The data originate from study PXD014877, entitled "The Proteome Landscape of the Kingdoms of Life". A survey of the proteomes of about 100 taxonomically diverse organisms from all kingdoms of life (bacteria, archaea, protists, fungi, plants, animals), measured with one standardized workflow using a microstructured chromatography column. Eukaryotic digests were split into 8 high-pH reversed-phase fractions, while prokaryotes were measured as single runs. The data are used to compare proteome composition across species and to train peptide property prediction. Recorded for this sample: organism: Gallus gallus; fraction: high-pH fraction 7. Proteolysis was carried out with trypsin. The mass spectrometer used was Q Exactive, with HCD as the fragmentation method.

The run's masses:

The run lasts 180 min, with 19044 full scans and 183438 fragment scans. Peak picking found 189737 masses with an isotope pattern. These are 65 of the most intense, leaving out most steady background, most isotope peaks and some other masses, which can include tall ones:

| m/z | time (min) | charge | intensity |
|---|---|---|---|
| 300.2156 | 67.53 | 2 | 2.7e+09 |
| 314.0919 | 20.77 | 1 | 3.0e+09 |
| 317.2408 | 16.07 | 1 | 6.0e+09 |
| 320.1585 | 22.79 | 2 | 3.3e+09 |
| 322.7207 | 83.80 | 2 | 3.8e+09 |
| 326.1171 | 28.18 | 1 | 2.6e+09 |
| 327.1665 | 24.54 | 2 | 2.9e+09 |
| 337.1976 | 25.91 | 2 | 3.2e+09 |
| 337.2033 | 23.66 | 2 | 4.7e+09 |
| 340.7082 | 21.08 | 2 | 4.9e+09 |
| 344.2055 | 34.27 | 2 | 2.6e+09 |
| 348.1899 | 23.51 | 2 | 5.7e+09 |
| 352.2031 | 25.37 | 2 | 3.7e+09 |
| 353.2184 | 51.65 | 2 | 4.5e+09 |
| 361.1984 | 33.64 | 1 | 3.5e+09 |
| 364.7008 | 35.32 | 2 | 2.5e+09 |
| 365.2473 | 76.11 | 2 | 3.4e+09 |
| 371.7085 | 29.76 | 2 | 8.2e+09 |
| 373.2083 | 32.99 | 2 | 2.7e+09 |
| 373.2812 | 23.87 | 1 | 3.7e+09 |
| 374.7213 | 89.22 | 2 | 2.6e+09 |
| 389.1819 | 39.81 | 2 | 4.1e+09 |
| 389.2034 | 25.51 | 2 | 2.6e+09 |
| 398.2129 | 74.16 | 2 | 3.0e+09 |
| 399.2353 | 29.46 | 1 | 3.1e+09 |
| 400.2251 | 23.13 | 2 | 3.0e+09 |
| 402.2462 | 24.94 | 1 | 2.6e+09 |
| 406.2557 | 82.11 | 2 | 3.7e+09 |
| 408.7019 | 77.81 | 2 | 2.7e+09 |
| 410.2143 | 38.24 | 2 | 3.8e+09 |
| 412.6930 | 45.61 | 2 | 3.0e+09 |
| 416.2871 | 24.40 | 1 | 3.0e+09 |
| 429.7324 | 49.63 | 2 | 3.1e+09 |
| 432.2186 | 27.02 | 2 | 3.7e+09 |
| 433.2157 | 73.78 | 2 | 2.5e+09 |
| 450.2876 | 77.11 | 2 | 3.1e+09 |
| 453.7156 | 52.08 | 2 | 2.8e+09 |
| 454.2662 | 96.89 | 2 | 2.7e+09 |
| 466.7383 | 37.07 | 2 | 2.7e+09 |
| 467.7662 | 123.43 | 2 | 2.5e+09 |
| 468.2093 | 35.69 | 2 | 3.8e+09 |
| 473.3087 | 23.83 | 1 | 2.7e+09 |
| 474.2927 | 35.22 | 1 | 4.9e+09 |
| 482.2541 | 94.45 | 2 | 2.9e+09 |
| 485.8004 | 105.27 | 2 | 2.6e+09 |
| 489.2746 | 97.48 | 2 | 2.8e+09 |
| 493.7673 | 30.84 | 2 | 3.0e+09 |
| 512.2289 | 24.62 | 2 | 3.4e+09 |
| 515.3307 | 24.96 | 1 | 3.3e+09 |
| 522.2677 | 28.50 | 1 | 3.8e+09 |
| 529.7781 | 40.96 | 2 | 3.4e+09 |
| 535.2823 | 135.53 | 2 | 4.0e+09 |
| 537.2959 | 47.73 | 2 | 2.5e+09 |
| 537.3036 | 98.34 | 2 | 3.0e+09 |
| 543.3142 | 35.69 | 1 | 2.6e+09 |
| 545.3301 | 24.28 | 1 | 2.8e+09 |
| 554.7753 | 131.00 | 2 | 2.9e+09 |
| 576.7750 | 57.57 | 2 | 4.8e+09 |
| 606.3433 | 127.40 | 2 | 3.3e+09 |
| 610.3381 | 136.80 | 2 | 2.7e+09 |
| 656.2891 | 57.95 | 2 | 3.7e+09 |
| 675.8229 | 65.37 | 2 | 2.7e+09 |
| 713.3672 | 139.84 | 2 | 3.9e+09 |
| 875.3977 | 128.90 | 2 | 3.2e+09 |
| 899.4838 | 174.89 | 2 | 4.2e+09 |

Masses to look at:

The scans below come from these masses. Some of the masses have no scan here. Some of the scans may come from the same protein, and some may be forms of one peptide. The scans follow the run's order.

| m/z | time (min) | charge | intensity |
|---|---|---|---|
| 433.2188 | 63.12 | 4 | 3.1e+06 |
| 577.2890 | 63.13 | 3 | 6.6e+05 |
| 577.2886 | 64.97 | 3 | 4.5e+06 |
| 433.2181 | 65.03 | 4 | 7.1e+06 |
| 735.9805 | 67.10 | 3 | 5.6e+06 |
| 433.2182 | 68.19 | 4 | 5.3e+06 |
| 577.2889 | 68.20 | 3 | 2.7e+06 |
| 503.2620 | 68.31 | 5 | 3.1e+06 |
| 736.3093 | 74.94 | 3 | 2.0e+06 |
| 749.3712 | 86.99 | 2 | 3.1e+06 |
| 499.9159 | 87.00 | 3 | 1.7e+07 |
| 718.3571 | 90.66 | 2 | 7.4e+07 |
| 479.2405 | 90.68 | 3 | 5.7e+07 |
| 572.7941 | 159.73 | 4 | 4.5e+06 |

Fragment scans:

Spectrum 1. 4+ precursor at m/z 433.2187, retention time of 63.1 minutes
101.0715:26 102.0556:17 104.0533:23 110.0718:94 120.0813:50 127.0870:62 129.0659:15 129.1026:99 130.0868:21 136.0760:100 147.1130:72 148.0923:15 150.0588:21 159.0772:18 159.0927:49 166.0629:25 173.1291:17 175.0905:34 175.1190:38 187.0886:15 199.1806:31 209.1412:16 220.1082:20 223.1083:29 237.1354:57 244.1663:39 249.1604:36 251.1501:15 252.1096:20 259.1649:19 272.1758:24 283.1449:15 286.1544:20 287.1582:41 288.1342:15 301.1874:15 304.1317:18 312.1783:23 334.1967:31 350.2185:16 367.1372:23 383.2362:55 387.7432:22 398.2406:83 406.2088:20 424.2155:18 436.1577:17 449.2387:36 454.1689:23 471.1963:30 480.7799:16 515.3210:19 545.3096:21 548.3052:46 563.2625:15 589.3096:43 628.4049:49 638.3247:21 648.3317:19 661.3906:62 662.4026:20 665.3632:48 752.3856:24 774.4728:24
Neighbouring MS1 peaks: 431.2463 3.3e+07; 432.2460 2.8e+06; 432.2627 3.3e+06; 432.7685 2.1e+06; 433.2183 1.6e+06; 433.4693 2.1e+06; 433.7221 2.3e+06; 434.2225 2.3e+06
Annotated peaks:
immonium Q 101.0715
immonium H 110.0718
immonium W 159.0927
y1 175.1190
b2 252.1096
y2 312.1783
IVH internal 350.2185
b3 367.1372
y6(2+) 387.7432
b4-H2O 436.1577
y3 449.2387
b4 454.1689
y7(2+) 480.7799
y4 548.3052
y5 661.3906
y6 774.4728
Sequence: HNN[+0.9840]SQSTWIIVHHR
Reliability: 85%
Also possible: HN[+0.9840]NSQSTWIIVHHR 10%
Same sequence; the site is what is uncertain.
Source protein: Cytochrome b5 (CYB5A, P00174)

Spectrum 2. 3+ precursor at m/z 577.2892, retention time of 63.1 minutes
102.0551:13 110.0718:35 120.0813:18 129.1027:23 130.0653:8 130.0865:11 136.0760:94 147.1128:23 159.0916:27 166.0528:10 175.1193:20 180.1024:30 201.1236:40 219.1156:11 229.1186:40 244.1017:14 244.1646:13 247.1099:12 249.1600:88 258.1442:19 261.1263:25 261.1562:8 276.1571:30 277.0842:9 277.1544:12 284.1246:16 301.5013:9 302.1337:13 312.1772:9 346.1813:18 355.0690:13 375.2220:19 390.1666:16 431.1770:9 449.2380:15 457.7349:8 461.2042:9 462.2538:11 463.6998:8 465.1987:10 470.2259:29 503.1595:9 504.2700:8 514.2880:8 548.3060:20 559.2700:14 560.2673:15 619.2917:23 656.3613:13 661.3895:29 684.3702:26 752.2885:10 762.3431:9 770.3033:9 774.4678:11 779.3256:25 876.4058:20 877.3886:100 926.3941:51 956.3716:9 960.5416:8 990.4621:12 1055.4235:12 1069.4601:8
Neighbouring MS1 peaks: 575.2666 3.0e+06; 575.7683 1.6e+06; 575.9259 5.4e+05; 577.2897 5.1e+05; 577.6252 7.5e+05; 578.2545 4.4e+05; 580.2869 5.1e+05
Same neutral mass as scan 1, at another charge and at about the same time. A modification may sit on another residue here, which would move the fragments between the two sites. Shared peaks include that scan's y1, y2, y3, y4, y5 and y6.
Annotated peaks:
immonium H 110.0718
immonium W 159.0916
y1 175.1193
y2 312.1772
y3 449.2380
y4 548.3060
y5 661.3895
b7-H2O 752.2885
b7 770.3033
y6 774.4678
b8 956.3716
y7 960.5416
b9 1069.4601
Sequence: HN[+0.9840]NSQSTWIIVHHR
Reliability: 60%
Also possible: HNN[+0.9840]SQSTWIIVHHR 20%; HNNSQ[+0.9840]STWIIVHHR 10%
Same sequence; the site is what is uncertain.
Source protein: Cytochrome b5 (CYB5A, P00174)

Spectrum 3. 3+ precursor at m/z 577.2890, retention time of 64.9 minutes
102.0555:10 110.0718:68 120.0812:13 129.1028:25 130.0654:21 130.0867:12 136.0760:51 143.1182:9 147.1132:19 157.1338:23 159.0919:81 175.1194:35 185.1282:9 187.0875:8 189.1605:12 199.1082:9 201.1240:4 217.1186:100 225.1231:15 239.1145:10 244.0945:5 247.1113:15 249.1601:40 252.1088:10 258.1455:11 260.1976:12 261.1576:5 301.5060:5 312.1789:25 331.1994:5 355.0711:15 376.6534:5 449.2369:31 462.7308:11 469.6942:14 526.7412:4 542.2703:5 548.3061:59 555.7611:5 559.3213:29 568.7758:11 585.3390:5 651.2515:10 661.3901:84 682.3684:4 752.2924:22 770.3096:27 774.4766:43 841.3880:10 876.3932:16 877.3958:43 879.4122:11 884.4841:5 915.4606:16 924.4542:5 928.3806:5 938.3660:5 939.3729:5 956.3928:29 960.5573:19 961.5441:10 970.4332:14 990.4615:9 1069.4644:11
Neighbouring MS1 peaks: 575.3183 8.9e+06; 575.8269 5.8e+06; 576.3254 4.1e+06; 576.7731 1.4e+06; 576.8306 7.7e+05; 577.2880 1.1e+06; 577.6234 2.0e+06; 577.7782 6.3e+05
The same neutral mass as scan 1, at another charge, but 2 min later. Shared peaks include scan 1's b2, y1, y2, y3, y4, y5 and y6.
Annotated peaks:
immonium H 110.0718
immonium W 159.0919
y1 175.1194
y3(2+) 225.1231
b2 252.1088
y2 312.1789
y5(2+) 331.1994
b7-H2O(2+) 376.6534
y3 449.2369
b8-H2O(2+) 469.6942
y4 548.3061
b6-H2O 651.2515
y5 661.3901
y11(2+) 682.3684
b7-H2O 752.2924
b7 770.3096
y6 774.4766
b8 956.3928
y7 960.5573
b9 1069.4644
Sequence: HNN[+0.9840]SQSTWIIVHHR
Reliability: 80%
Also possible: HN[+0.9840]NSQSTWIIVHHR 10%
Same sequence; the site is what is uncertain.
Source protein: Cytochrome b5 (CYB5A, P00174)

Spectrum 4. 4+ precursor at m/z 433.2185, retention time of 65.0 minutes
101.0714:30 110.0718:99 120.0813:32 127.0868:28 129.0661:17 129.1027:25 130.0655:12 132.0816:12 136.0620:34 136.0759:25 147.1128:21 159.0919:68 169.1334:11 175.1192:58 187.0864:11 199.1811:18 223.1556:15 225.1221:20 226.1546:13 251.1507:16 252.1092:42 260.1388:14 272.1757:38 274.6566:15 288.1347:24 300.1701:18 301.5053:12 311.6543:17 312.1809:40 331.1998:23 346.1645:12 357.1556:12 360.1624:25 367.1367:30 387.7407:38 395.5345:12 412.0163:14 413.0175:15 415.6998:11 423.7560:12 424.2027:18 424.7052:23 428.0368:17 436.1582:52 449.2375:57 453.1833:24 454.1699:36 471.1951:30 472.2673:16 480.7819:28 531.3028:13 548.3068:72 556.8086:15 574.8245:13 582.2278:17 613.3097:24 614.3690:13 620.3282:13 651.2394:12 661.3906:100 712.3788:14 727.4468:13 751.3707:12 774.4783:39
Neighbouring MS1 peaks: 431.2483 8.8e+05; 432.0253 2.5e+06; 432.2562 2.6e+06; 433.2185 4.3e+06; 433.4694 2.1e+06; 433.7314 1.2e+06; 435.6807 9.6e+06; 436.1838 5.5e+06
The same precursor as scan 1, but 2 min later. Recurring here: that scan's y1, y2, y3, y4, y5, y6, y6(2+) and y7(2+).
Annotated peaks:
immonium Q 101.0714
immonium H 110.0718
immonium W 159.0919
y1 175.1192
y3(2+) 225.1221
b2 252.1092
TW-CO internal 260.1388
WI-CO internal 272.1757
y4(2+) 274.6566
TW internal 288.1347
WI internal 300.1701
y2 312.1809
y5(2+) 331.1998
b3 367.1367
y6(2+) 387.7407
b4-H2O 436.1582
y3 449.2375
b4 454.1699
y7-NH3(2+) 472.2673
y7(2+) 480.7819
y8(2+) 531.3028
y4 548.3068
y9(2+) 574.8245
b5 582.2278
y5 661.3906
y6 774.4783
Sequence: HNN[+0.9840]SQSTWIIVHHR
Reliability: 90%
Also possible: HN[+0.9840]NSQSTWIIVHHR 10%
Same sequence; the site is what is uncertain.
Source protein: Cytochrome b5 (CYB5A, P00174)

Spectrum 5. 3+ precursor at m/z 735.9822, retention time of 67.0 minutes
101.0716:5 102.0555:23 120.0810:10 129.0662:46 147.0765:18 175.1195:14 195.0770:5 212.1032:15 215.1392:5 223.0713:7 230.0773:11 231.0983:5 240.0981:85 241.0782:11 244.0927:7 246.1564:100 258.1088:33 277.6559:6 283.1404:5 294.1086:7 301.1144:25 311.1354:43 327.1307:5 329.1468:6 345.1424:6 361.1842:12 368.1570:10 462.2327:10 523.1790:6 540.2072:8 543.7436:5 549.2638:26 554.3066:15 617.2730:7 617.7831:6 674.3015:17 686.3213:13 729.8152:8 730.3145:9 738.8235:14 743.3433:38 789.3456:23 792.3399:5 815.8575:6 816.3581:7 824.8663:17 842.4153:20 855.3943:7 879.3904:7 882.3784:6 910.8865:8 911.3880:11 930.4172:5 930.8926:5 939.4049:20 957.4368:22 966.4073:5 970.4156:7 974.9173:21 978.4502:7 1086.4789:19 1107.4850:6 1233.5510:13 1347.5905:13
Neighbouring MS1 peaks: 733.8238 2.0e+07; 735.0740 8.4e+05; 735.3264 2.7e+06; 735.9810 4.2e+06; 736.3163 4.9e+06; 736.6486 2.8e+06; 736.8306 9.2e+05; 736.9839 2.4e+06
Annotated peaks:
immonium Q 101.0716
a1 102.0555
immonium F 120.0810
AG internal 129.0662
y1 175.1195
GGD internal 230.0773
TE internal 231.0983
b2-H2O 240.0981
b2-NH3 241.0782
EN internal 244.0927
y2 246.1564
b2 258.1088
AGGD internal 301.1144
b3-H2O 311.1354
TEN-H2O internal 327.1307
b3 329.1468
TEN internal 345.1424
y3 361.1842
b4-H2O 368.1570
y4 462.2327
b6-H2O 540.2072
y10(2+) 543.7436
y5 549.2638
y11(2+) 617.2730
y12(2+) 674.3015
y6 686.3213
y13-H2O(2+) 729.8152
y13-H2O(2+) iso1 730.3145
y13(2+) 738.8235
y7 743.3433
y14(2+) 789.3456
y15-H2O(2+) 815.8575
y15-NH3(2+) 816.3581
y15(2+) 824.8663
y8 842.4153
y16(2+) 882.3784
y17(2+) 910.8865
y17(2+) iso1 911.3880
y18-NH3(2+) 930.8926
y18(2+) 939.4049
y9 957.4368
y19-NH3(2+) 966.4073
y19(2+) 974.9173
y10 1086.4789
y11 1233.5510
y12 1347.5905
Sequence: EQAGGDATENFEDVGHSTDAR
Reliability: 99%
Source protein: Cytochrome b5 (CYB5A, P00174)

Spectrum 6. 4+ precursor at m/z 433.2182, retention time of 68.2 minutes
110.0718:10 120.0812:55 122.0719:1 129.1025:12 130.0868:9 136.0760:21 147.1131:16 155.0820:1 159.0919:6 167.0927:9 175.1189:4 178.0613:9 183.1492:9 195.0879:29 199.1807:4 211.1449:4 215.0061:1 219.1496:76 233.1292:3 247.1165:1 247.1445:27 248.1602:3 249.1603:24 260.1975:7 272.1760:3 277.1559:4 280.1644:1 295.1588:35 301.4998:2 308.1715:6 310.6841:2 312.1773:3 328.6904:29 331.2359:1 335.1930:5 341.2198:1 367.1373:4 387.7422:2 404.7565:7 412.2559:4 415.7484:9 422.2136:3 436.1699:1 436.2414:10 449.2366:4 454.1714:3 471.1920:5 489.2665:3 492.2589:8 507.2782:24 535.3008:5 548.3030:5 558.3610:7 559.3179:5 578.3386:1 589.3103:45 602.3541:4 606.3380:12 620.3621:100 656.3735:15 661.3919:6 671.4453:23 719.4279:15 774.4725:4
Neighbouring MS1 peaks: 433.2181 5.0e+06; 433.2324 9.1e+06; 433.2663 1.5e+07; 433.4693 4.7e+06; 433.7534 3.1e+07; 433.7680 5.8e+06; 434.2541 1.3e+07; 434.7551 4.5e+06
Same precursor as scan 4, but 3 min later. A modification may sit on another residue here, which would move the fragments between the two sites. Shared peaks include that scan's b4, y1, y2, y3, y4, y5, y6 and y6(2+).
Annotated peaks:
immonium H 110.0718
immonium W 159.0919
y1 175.1189
y2 312.1773
b3 367.1373
y6(2+) 387.7422
y3 449.2366
b4 454.1714
y4 548.3030
y5 661.3919
y6 774.4725
Sequence: HN[+0.9840]NSQSTWIIVHHR
Reliability: 65%
Also possible: HNN[+0.9840]SQSTWIIVHHR 25%
Same sequence; the site is what is uncertain.
Source protein: Cytochrome b5 (CYB5A, P00174)

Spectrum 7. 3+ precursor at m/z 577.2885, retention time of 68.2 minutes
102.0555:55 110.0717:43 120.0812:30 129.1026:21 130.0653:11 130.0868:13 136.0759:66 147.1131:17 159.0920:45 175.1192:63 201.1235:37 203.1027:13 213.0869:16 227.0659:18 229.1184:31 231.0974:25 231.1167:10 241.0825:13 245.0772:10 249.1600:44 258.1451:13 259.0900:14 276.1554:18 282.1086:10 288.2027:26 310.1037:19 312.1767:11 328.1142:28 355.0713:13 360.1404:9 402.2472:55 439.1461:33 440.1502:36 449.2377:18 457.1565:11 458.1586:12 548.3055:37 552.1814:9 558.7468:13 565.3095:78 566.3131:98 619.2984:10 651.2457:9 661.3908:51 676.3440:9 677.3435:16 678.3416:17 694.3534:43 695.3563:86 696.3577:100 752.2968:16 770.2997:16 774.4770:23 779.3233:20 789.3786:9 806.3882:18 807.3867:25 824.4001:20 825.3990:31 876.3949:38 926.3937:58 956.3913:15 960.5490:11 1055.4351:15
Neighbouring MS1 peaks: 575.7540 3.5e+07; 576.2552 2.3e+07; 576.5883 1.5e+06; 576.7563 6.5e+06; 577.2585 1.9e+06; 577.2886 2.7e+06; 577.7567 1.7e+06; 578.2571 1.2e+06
Same neutral mass as scan 4, at another charge, but 3 min later. A modification may sit on another residue here, which would move the fragments between the two sites. The peaks in common include that scan's y1, y2, y3, y4, y5 and y6.
Annotated peaks:
immonium H 110.0717
immonium W 159.0920
y1 175.1192
y2 312.1767
y3 449.2377
y4 548.3055
y9-NH3(2+) 566.3131
b6-H2O 651.2457
y5 661.3908
b7-H2O 752.2968
b7 770.2997
y6 774.4770
b8 956.3913
y7 960.5490
Sequence: HN[+0.9840]NSQSTWIIVHHR
Reliability: 65%
Also possible: HNN[+0.9840]SQSTWIIVHHR 20%; HNNSQ[+0.9840]STWIIVHHR 10%
Same sequence; the site is what is uncertain.
Source protein: Cytochrome b5 (CYB5A, P00174)

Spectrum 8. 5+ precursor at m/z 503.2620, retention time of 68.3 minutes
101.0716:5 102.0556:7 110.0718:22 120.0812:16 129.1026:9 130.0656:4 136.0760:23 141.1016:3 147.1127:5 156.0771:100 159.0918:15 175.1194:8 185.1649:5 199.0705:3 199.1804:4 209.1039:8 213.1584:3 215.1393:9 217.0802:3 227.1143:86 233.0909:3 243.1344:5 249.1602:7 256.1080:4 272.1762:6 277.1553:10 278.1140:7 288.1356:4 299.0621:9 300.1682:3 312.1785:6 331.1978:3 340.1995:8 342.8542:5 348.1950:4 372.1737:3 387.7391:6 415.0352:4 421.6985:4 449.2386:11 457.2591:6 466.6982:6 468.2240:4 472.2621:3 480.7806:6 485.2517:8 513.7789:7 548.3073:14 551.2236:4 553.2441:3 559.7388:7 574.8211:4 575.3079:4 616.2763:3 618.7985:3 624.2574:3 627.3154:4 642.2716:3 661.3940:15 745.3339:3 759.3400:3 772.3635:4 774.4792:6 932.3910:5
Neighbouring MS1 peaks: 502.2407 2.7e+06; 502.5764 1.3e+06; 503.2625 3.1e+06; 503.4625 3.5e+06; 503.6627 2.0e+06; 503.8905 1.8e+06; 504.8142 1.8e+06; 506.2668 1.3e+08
Annotated peaks:
immonium Q 101.0716
immonium E 102.0556
immonium H 110.0718
immonium W 159.0918
y1 175.1194
a2 215.1393
b2 243.1344
y2 312.1785
y5(2+) 331.1978
b3 372.1737
y6(2+) 387.7391
y3 449.2386
y7-NH3(2+) 472.2621
y7(2+) 480.7806
y4 548.3073
y9(2+) 574.8211
b10(2+) 618.7985
y5 661.3940
y6 774.4792
Sequence: LEEVQK[+57.0215]HNNSQSTWIIVHHR
Reliability: 45%
Also possible: LEEVQKH[+57.0215]NNSQSTWIIVHHR 20%
Same sequence; the site is what is uncertain.
Source protein: Cytochrome b5 (CYB5A, P00174), if the peptide is right

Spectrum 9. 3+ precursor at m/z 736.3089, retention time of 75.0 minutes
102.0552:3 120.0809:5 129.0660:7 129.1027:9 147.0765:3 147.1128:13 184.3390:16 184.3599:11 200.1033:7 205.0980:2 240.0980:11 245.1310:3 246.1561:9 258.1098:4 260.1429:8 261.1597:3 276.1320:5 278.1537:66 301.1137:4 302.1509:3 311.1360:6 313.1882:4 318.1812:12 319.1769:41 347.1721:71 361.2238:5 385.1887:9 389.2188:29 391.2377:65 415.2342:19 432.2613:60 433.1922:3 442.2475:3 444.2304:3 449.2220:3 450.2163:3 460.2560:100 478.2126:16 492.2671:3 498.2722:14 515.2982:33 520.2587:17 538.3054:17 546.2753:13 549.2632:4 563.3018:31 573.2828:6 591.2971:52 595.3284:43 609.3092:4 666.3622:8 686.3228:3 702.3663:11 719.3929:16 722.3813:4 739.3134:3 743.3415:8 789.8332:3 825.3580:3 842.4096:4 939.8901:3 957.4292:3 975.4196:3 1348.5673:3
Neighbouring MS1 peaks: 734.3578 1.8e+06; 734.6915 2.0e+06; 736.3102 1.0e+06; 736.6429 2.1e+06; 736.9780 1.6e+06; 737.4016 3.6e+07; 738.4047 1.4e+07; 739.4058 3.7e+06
Relative to scan 5, this peptide measures about 0.98 Da heavier. The peaks in common include scan 5's b2, y2, y5, y6, y7, y8 and y9. Moved by the same mass, divided by the ion's charge: scan 5's y12 to 1348.5673, y13(2+) to 739.3134, y14(2+) to 789.8332, y15(2+) to 825.3580, y18(2+) to 939.8901.
Annotated peaks:
a1 102.0552
immonium F 120.0809
b2-H2O 240.0980
y2 246.1561
b2 258.1098
b3-H2O 311.1360
y5 549.2632
y6 686.3228
y13(2+) 739.3134
y7 743.3415
y14(2+) 789.8332
y15(2+) 825.3580
y8 842.4096
y18(2+) 939.8901
y9 957.4292
y19(2+) 975.4196
y12 1348.5673
Sequence: EQAGGDATEN[+0.9840]FEDVGHSTDAR
Reliability: 85%
Source protein: Cytochrome b5 (CYB5A, P00174)

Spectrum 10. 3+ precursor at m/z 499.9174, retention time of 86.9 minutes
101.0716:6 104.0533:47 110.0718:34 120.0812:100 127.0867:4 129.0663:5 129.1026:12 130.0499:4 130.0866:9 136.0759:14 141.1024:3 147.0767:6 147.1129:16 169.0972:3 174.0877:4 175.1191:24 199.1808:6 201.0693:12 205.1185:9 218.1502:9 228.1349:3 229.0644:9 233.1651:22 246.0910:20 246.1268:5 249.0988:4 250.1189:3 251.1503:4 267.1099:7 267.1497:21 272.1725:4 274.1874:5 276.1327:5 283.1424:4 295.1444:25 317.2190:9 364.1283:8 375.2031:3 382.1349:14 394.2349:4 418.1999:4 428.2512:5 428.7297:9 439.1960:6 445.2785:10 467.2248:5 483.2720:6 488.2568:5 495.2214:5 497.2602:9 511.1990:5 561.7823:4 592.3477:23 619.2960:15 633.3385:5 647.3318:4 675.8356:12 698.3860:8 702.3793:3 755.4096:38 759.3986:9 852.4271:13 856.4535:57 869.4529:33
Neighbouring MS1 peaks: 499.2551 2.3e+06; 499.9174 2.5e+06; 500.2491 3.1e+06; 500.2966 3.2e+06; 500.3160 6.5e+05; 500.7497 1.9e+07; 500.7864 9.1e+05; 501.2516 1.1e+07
Annotated peaks:
immonium H 110.0718
immonium F 120.0812
y1 175.1191
a2 233.1651
DEH-H2O internal 364.1283
DEH internal 382.1349
y8(2+) 428.7297
y9-H2O(2+) 488.2568
LDEH internal 495.2214
y9(2+) 497.2602
y10(2+) 561.7823
y11(2+) 619.2960
y12(2+) 675.8356
y6 702.3793
y7 759.3986
y8 856.4535
Sequence: FLDEHPGGEEVLR
Reliability: 99%
Source protein: Cytochrome b5 (CYB5A, P00174)
Likely also present: MNYFQVAK (2+, m/z 500.75): y1 147.1129, y2 218.1502, b2 246.0910, y3 317.2190, y4 445.2785, y5 592.3477, y6 755.4096, y7 869.4529

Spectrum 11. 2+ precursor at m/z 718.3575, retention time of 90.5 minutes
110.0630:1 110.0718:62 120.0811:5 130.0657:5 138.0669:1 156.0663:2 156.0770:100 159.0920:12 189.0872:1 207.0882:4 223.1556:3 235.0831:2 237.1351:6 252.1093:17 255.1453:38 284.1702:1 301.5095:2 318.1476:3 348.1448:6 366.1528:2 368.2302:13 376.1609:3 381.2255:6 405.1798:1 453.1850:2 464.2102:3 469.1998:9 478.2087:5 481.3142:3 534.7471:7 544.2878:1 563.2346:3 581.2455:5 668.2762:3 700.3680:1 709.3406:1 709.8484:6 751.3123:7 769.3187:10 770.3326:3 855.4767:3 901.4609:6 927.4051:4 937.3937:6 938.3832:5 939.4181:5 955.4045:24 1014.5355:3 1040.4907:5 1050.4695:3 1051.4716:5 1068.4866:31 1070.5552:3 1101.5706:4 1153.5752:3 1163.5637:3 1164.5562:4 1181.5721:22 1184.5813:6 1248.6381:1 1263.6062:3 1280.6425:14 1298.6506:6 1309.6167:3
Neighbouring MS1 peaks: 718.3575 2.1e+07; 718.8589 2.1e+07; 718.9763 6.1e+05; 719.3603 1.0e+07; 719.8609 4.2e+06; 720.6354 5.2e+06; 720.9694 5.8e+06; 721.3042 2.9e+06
Annotated peaks:
immonium H 110.0718
y1-H2O 138.0669
y1 156.0770
immonium W 159.0920
ST internal 189.0872
b2-NH3 235.0831
y2-H2O 237.1351
b2 252.1093
y2 255.1453
b3-H2O 348.1448
b3 366.1528
y3 368.2302
b7-H2O(2+) 376.1609
b4 453.1850
b8-H2O(2+) 469.1998
b8(2+) 478.2087
y4 481.3142
b9(2+) 534.7471
b5-H2O 563.2346
b5 581.2455
b6 668.2762
precursor-NH3(2+) 709.8484
b7-H2O 751.3123
b7 769.3187
y7 855.4767
a8 927.4051
b8-H2O 937.3937
b8-NH3 938.3832
b8 955.4045
a9 1040.4907
b9-H2O 1050.4695
b9 1068.4866
y9 1070.5552
a10 1153.5752
b10-H2O 1163.5637
b10-NH3 1164.5562
b10 1181.5721
b11-NH3 1263.6062
b11 1280.6425
y11 1298.6506
Sequence: HNNSQSTWIIVH
Reliability: 99%
Source protein: Cytochrome b5 (CYB5A, P00174)

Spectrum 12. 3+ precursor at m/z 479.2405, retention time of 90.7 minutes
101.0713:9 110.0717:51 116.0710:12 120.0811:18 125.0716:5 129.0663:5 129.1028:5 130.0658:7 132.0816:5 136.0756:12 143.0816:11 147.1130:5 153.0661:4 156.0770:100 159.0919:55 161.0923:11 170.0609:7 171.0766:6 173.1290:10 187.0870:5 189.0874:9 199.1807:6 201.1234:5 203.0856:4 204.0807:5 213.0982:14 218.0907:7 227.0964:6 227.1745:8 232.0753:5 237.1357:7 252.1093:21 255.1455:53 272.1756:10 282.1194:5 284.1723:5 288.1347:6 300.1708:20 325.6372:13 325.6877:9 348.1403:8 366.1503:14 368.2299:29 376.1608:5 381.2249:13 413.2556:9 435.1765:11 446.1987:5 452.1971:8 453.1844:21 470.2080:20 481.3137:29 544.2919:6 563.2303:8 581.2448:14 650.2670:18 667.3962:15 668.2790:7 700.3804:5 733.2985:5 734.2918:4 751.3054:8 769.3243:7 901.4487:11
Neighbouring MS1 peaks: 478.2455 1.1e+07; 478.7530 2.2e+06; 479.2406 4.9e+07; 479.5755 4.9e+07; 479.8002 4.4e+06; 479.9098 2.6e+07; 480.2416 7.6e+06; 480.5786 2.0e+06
Same neutral mass as scan 11, in a different charge state and at about the same time. The peaks in common include that scan's b4, b5, b6, b7, y1, y2, y3 and y4.
Annotated peaks:
immonium Q 101.0713
immonium H 110.0717
y1 156.0770
immonium W 159.0919
ST-CO internal 161.0923
ST-H2O internal 171.0766
ST internal 189.0874
II-CO internal 199.1807
b4-H2O(2+) 218.0907
b4(2+) 227.0964
II internal 227.1745
y2-H2O 237.1357
b2 252.1093
y2 255.1455
WI-CO internal 272.1756
b5-H2O(2+) 282.1194
TW internal 288.1347
WI internal 300.1708
b6-H2O(2+) 325.6372
b3-H2O 348.1403
b3 366.1503
y3 368.2299
b7-H2O(2+) 376.1608
WII internal 413.2556
b4-H2O 435.1765
b4 453.1844
y4 481.3137
b5-H2O 563.2303
b5 581.2448
b6-H2O 650.2670
y5 667.3962
b6 668.2790
b7 769.3243
Sequence: HNNSQSTWIIVH
Reliability: 99%
Source protein: Cytochrome b5 (CYB5A, P00174)

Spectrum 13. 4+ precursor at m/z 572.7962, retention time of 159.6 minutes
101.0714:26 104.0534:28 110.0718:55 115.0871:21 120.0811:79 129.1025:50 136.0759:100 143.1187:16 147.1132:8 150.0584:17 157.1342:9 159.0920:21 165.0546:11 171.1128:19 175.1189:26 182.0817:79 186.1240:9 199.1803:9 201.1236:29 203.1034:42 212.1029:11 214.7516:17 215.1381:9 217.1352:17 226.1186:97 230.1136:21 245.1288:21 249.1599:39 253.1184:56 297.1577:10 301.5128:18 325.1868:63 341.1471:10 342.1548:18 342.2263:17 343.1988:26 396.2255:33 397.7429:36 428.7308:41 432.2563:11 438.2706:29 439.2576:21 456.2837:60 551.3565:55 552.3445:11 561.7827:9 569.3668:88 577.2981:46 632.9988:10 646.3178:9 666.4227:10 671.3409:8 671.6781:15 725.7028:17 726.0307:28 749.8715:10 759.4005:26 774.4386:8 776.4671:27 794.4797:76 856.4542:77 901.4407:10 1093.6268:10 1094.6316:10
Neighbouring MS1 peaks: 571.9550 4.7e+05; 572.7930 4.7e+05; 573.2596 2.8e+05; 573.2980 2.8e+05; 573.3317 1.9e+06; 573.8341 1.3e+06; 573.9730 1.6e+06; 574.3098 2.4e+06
Annotated peaks:
immonium H 110.0718
immonium F 120.0811
immonium Y 136.0759
y1 175.1189
PGG internal 212.1029
a2 249.1599
PGGE internal 341.1471
b6(2+) 396.2255
y8(2+) 428.7308
y10(2+) 561.7827
y16(3+) 632.9988
y17(3+) 671.3409
y17(3+) iso1 671.6781
y18(3+) 725.7028
y18(3+) iso1 726.0307
y7 759.4005
y8 856.4542
Sequence: IYDITK[+57.0215]FLDEHPGGEEVLR
Reliability: 20%
Also possible: [+57.0215]-IYDITKFLDEHPGGEEVLR 15%
Same sequence; the site is what is uncertain.
Source protein: Cytochrome b5 (CYB5A, P00174), if the peptide is right

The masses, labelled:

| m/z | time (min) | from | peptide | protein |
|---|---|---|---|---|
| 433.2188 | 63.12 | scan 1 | HNN[+0.9840]SQSTWIIVHHR (site uncertain) | CYB5A |
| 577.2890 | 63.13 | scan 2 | HN[+0.9840]NSQSTWIIVHHR (site uncertain) | CYB5A |
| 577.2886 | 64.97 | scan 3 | HNN[+0.9840]SQSTWIIVHHR (site uncertain) | CYB5A |
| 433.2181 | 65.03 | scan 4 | HNN[+0.9840]SQSTWIIVHHR (site uncertain) | CYB5A |
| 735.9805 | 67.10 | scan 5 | EQAGGDATENFEDVGHSTDAR | CYB5A |
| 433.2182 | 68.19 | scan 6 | HN[+0.9840]NSQSTWIIVHHR (site uncertain) | CYB5A |
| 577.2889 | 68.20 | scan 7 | HN[+0.9840]NSQSTWIIVHHR (site uncertain) | CYB5A |
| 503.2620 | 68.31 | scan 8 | LEEVQK[+57.0215]HNNSQSTWIIVHHR (only a guess) | CYB5A, if the peptide is right |
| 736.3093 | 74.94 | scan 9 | EQAGGDATEN[+0.9840]FEDVGHSTDAR | CYB5A |
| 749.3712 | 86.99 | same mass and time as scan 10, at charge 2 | FLDEHPGGEEVLR | CYB5A |
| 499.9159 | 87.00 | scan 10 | FLDEHPGGEEVLR | CYB5A |
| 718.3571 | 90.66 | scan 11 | HNNSQSTWIIVH | CYB5A |
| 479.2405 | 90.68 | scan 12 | HNNSQSTWIIVH | CYB5A |
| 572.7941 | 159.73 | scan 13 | IYDITK[+57.0215]FLDEHPGGEEVLR (only a guess) | CYB5A, if the peptide is right |

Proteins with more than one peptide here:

- Scans 1, 2, 3, 4, 5, 6, 7, 9, 10, 11 and 12: 4 peptides of Cytochrome b5 (CYB5A, P00174). These scans cover residues 25-38 and 45-78 of its 138 residues. Scans 8 and 13 may belong here too.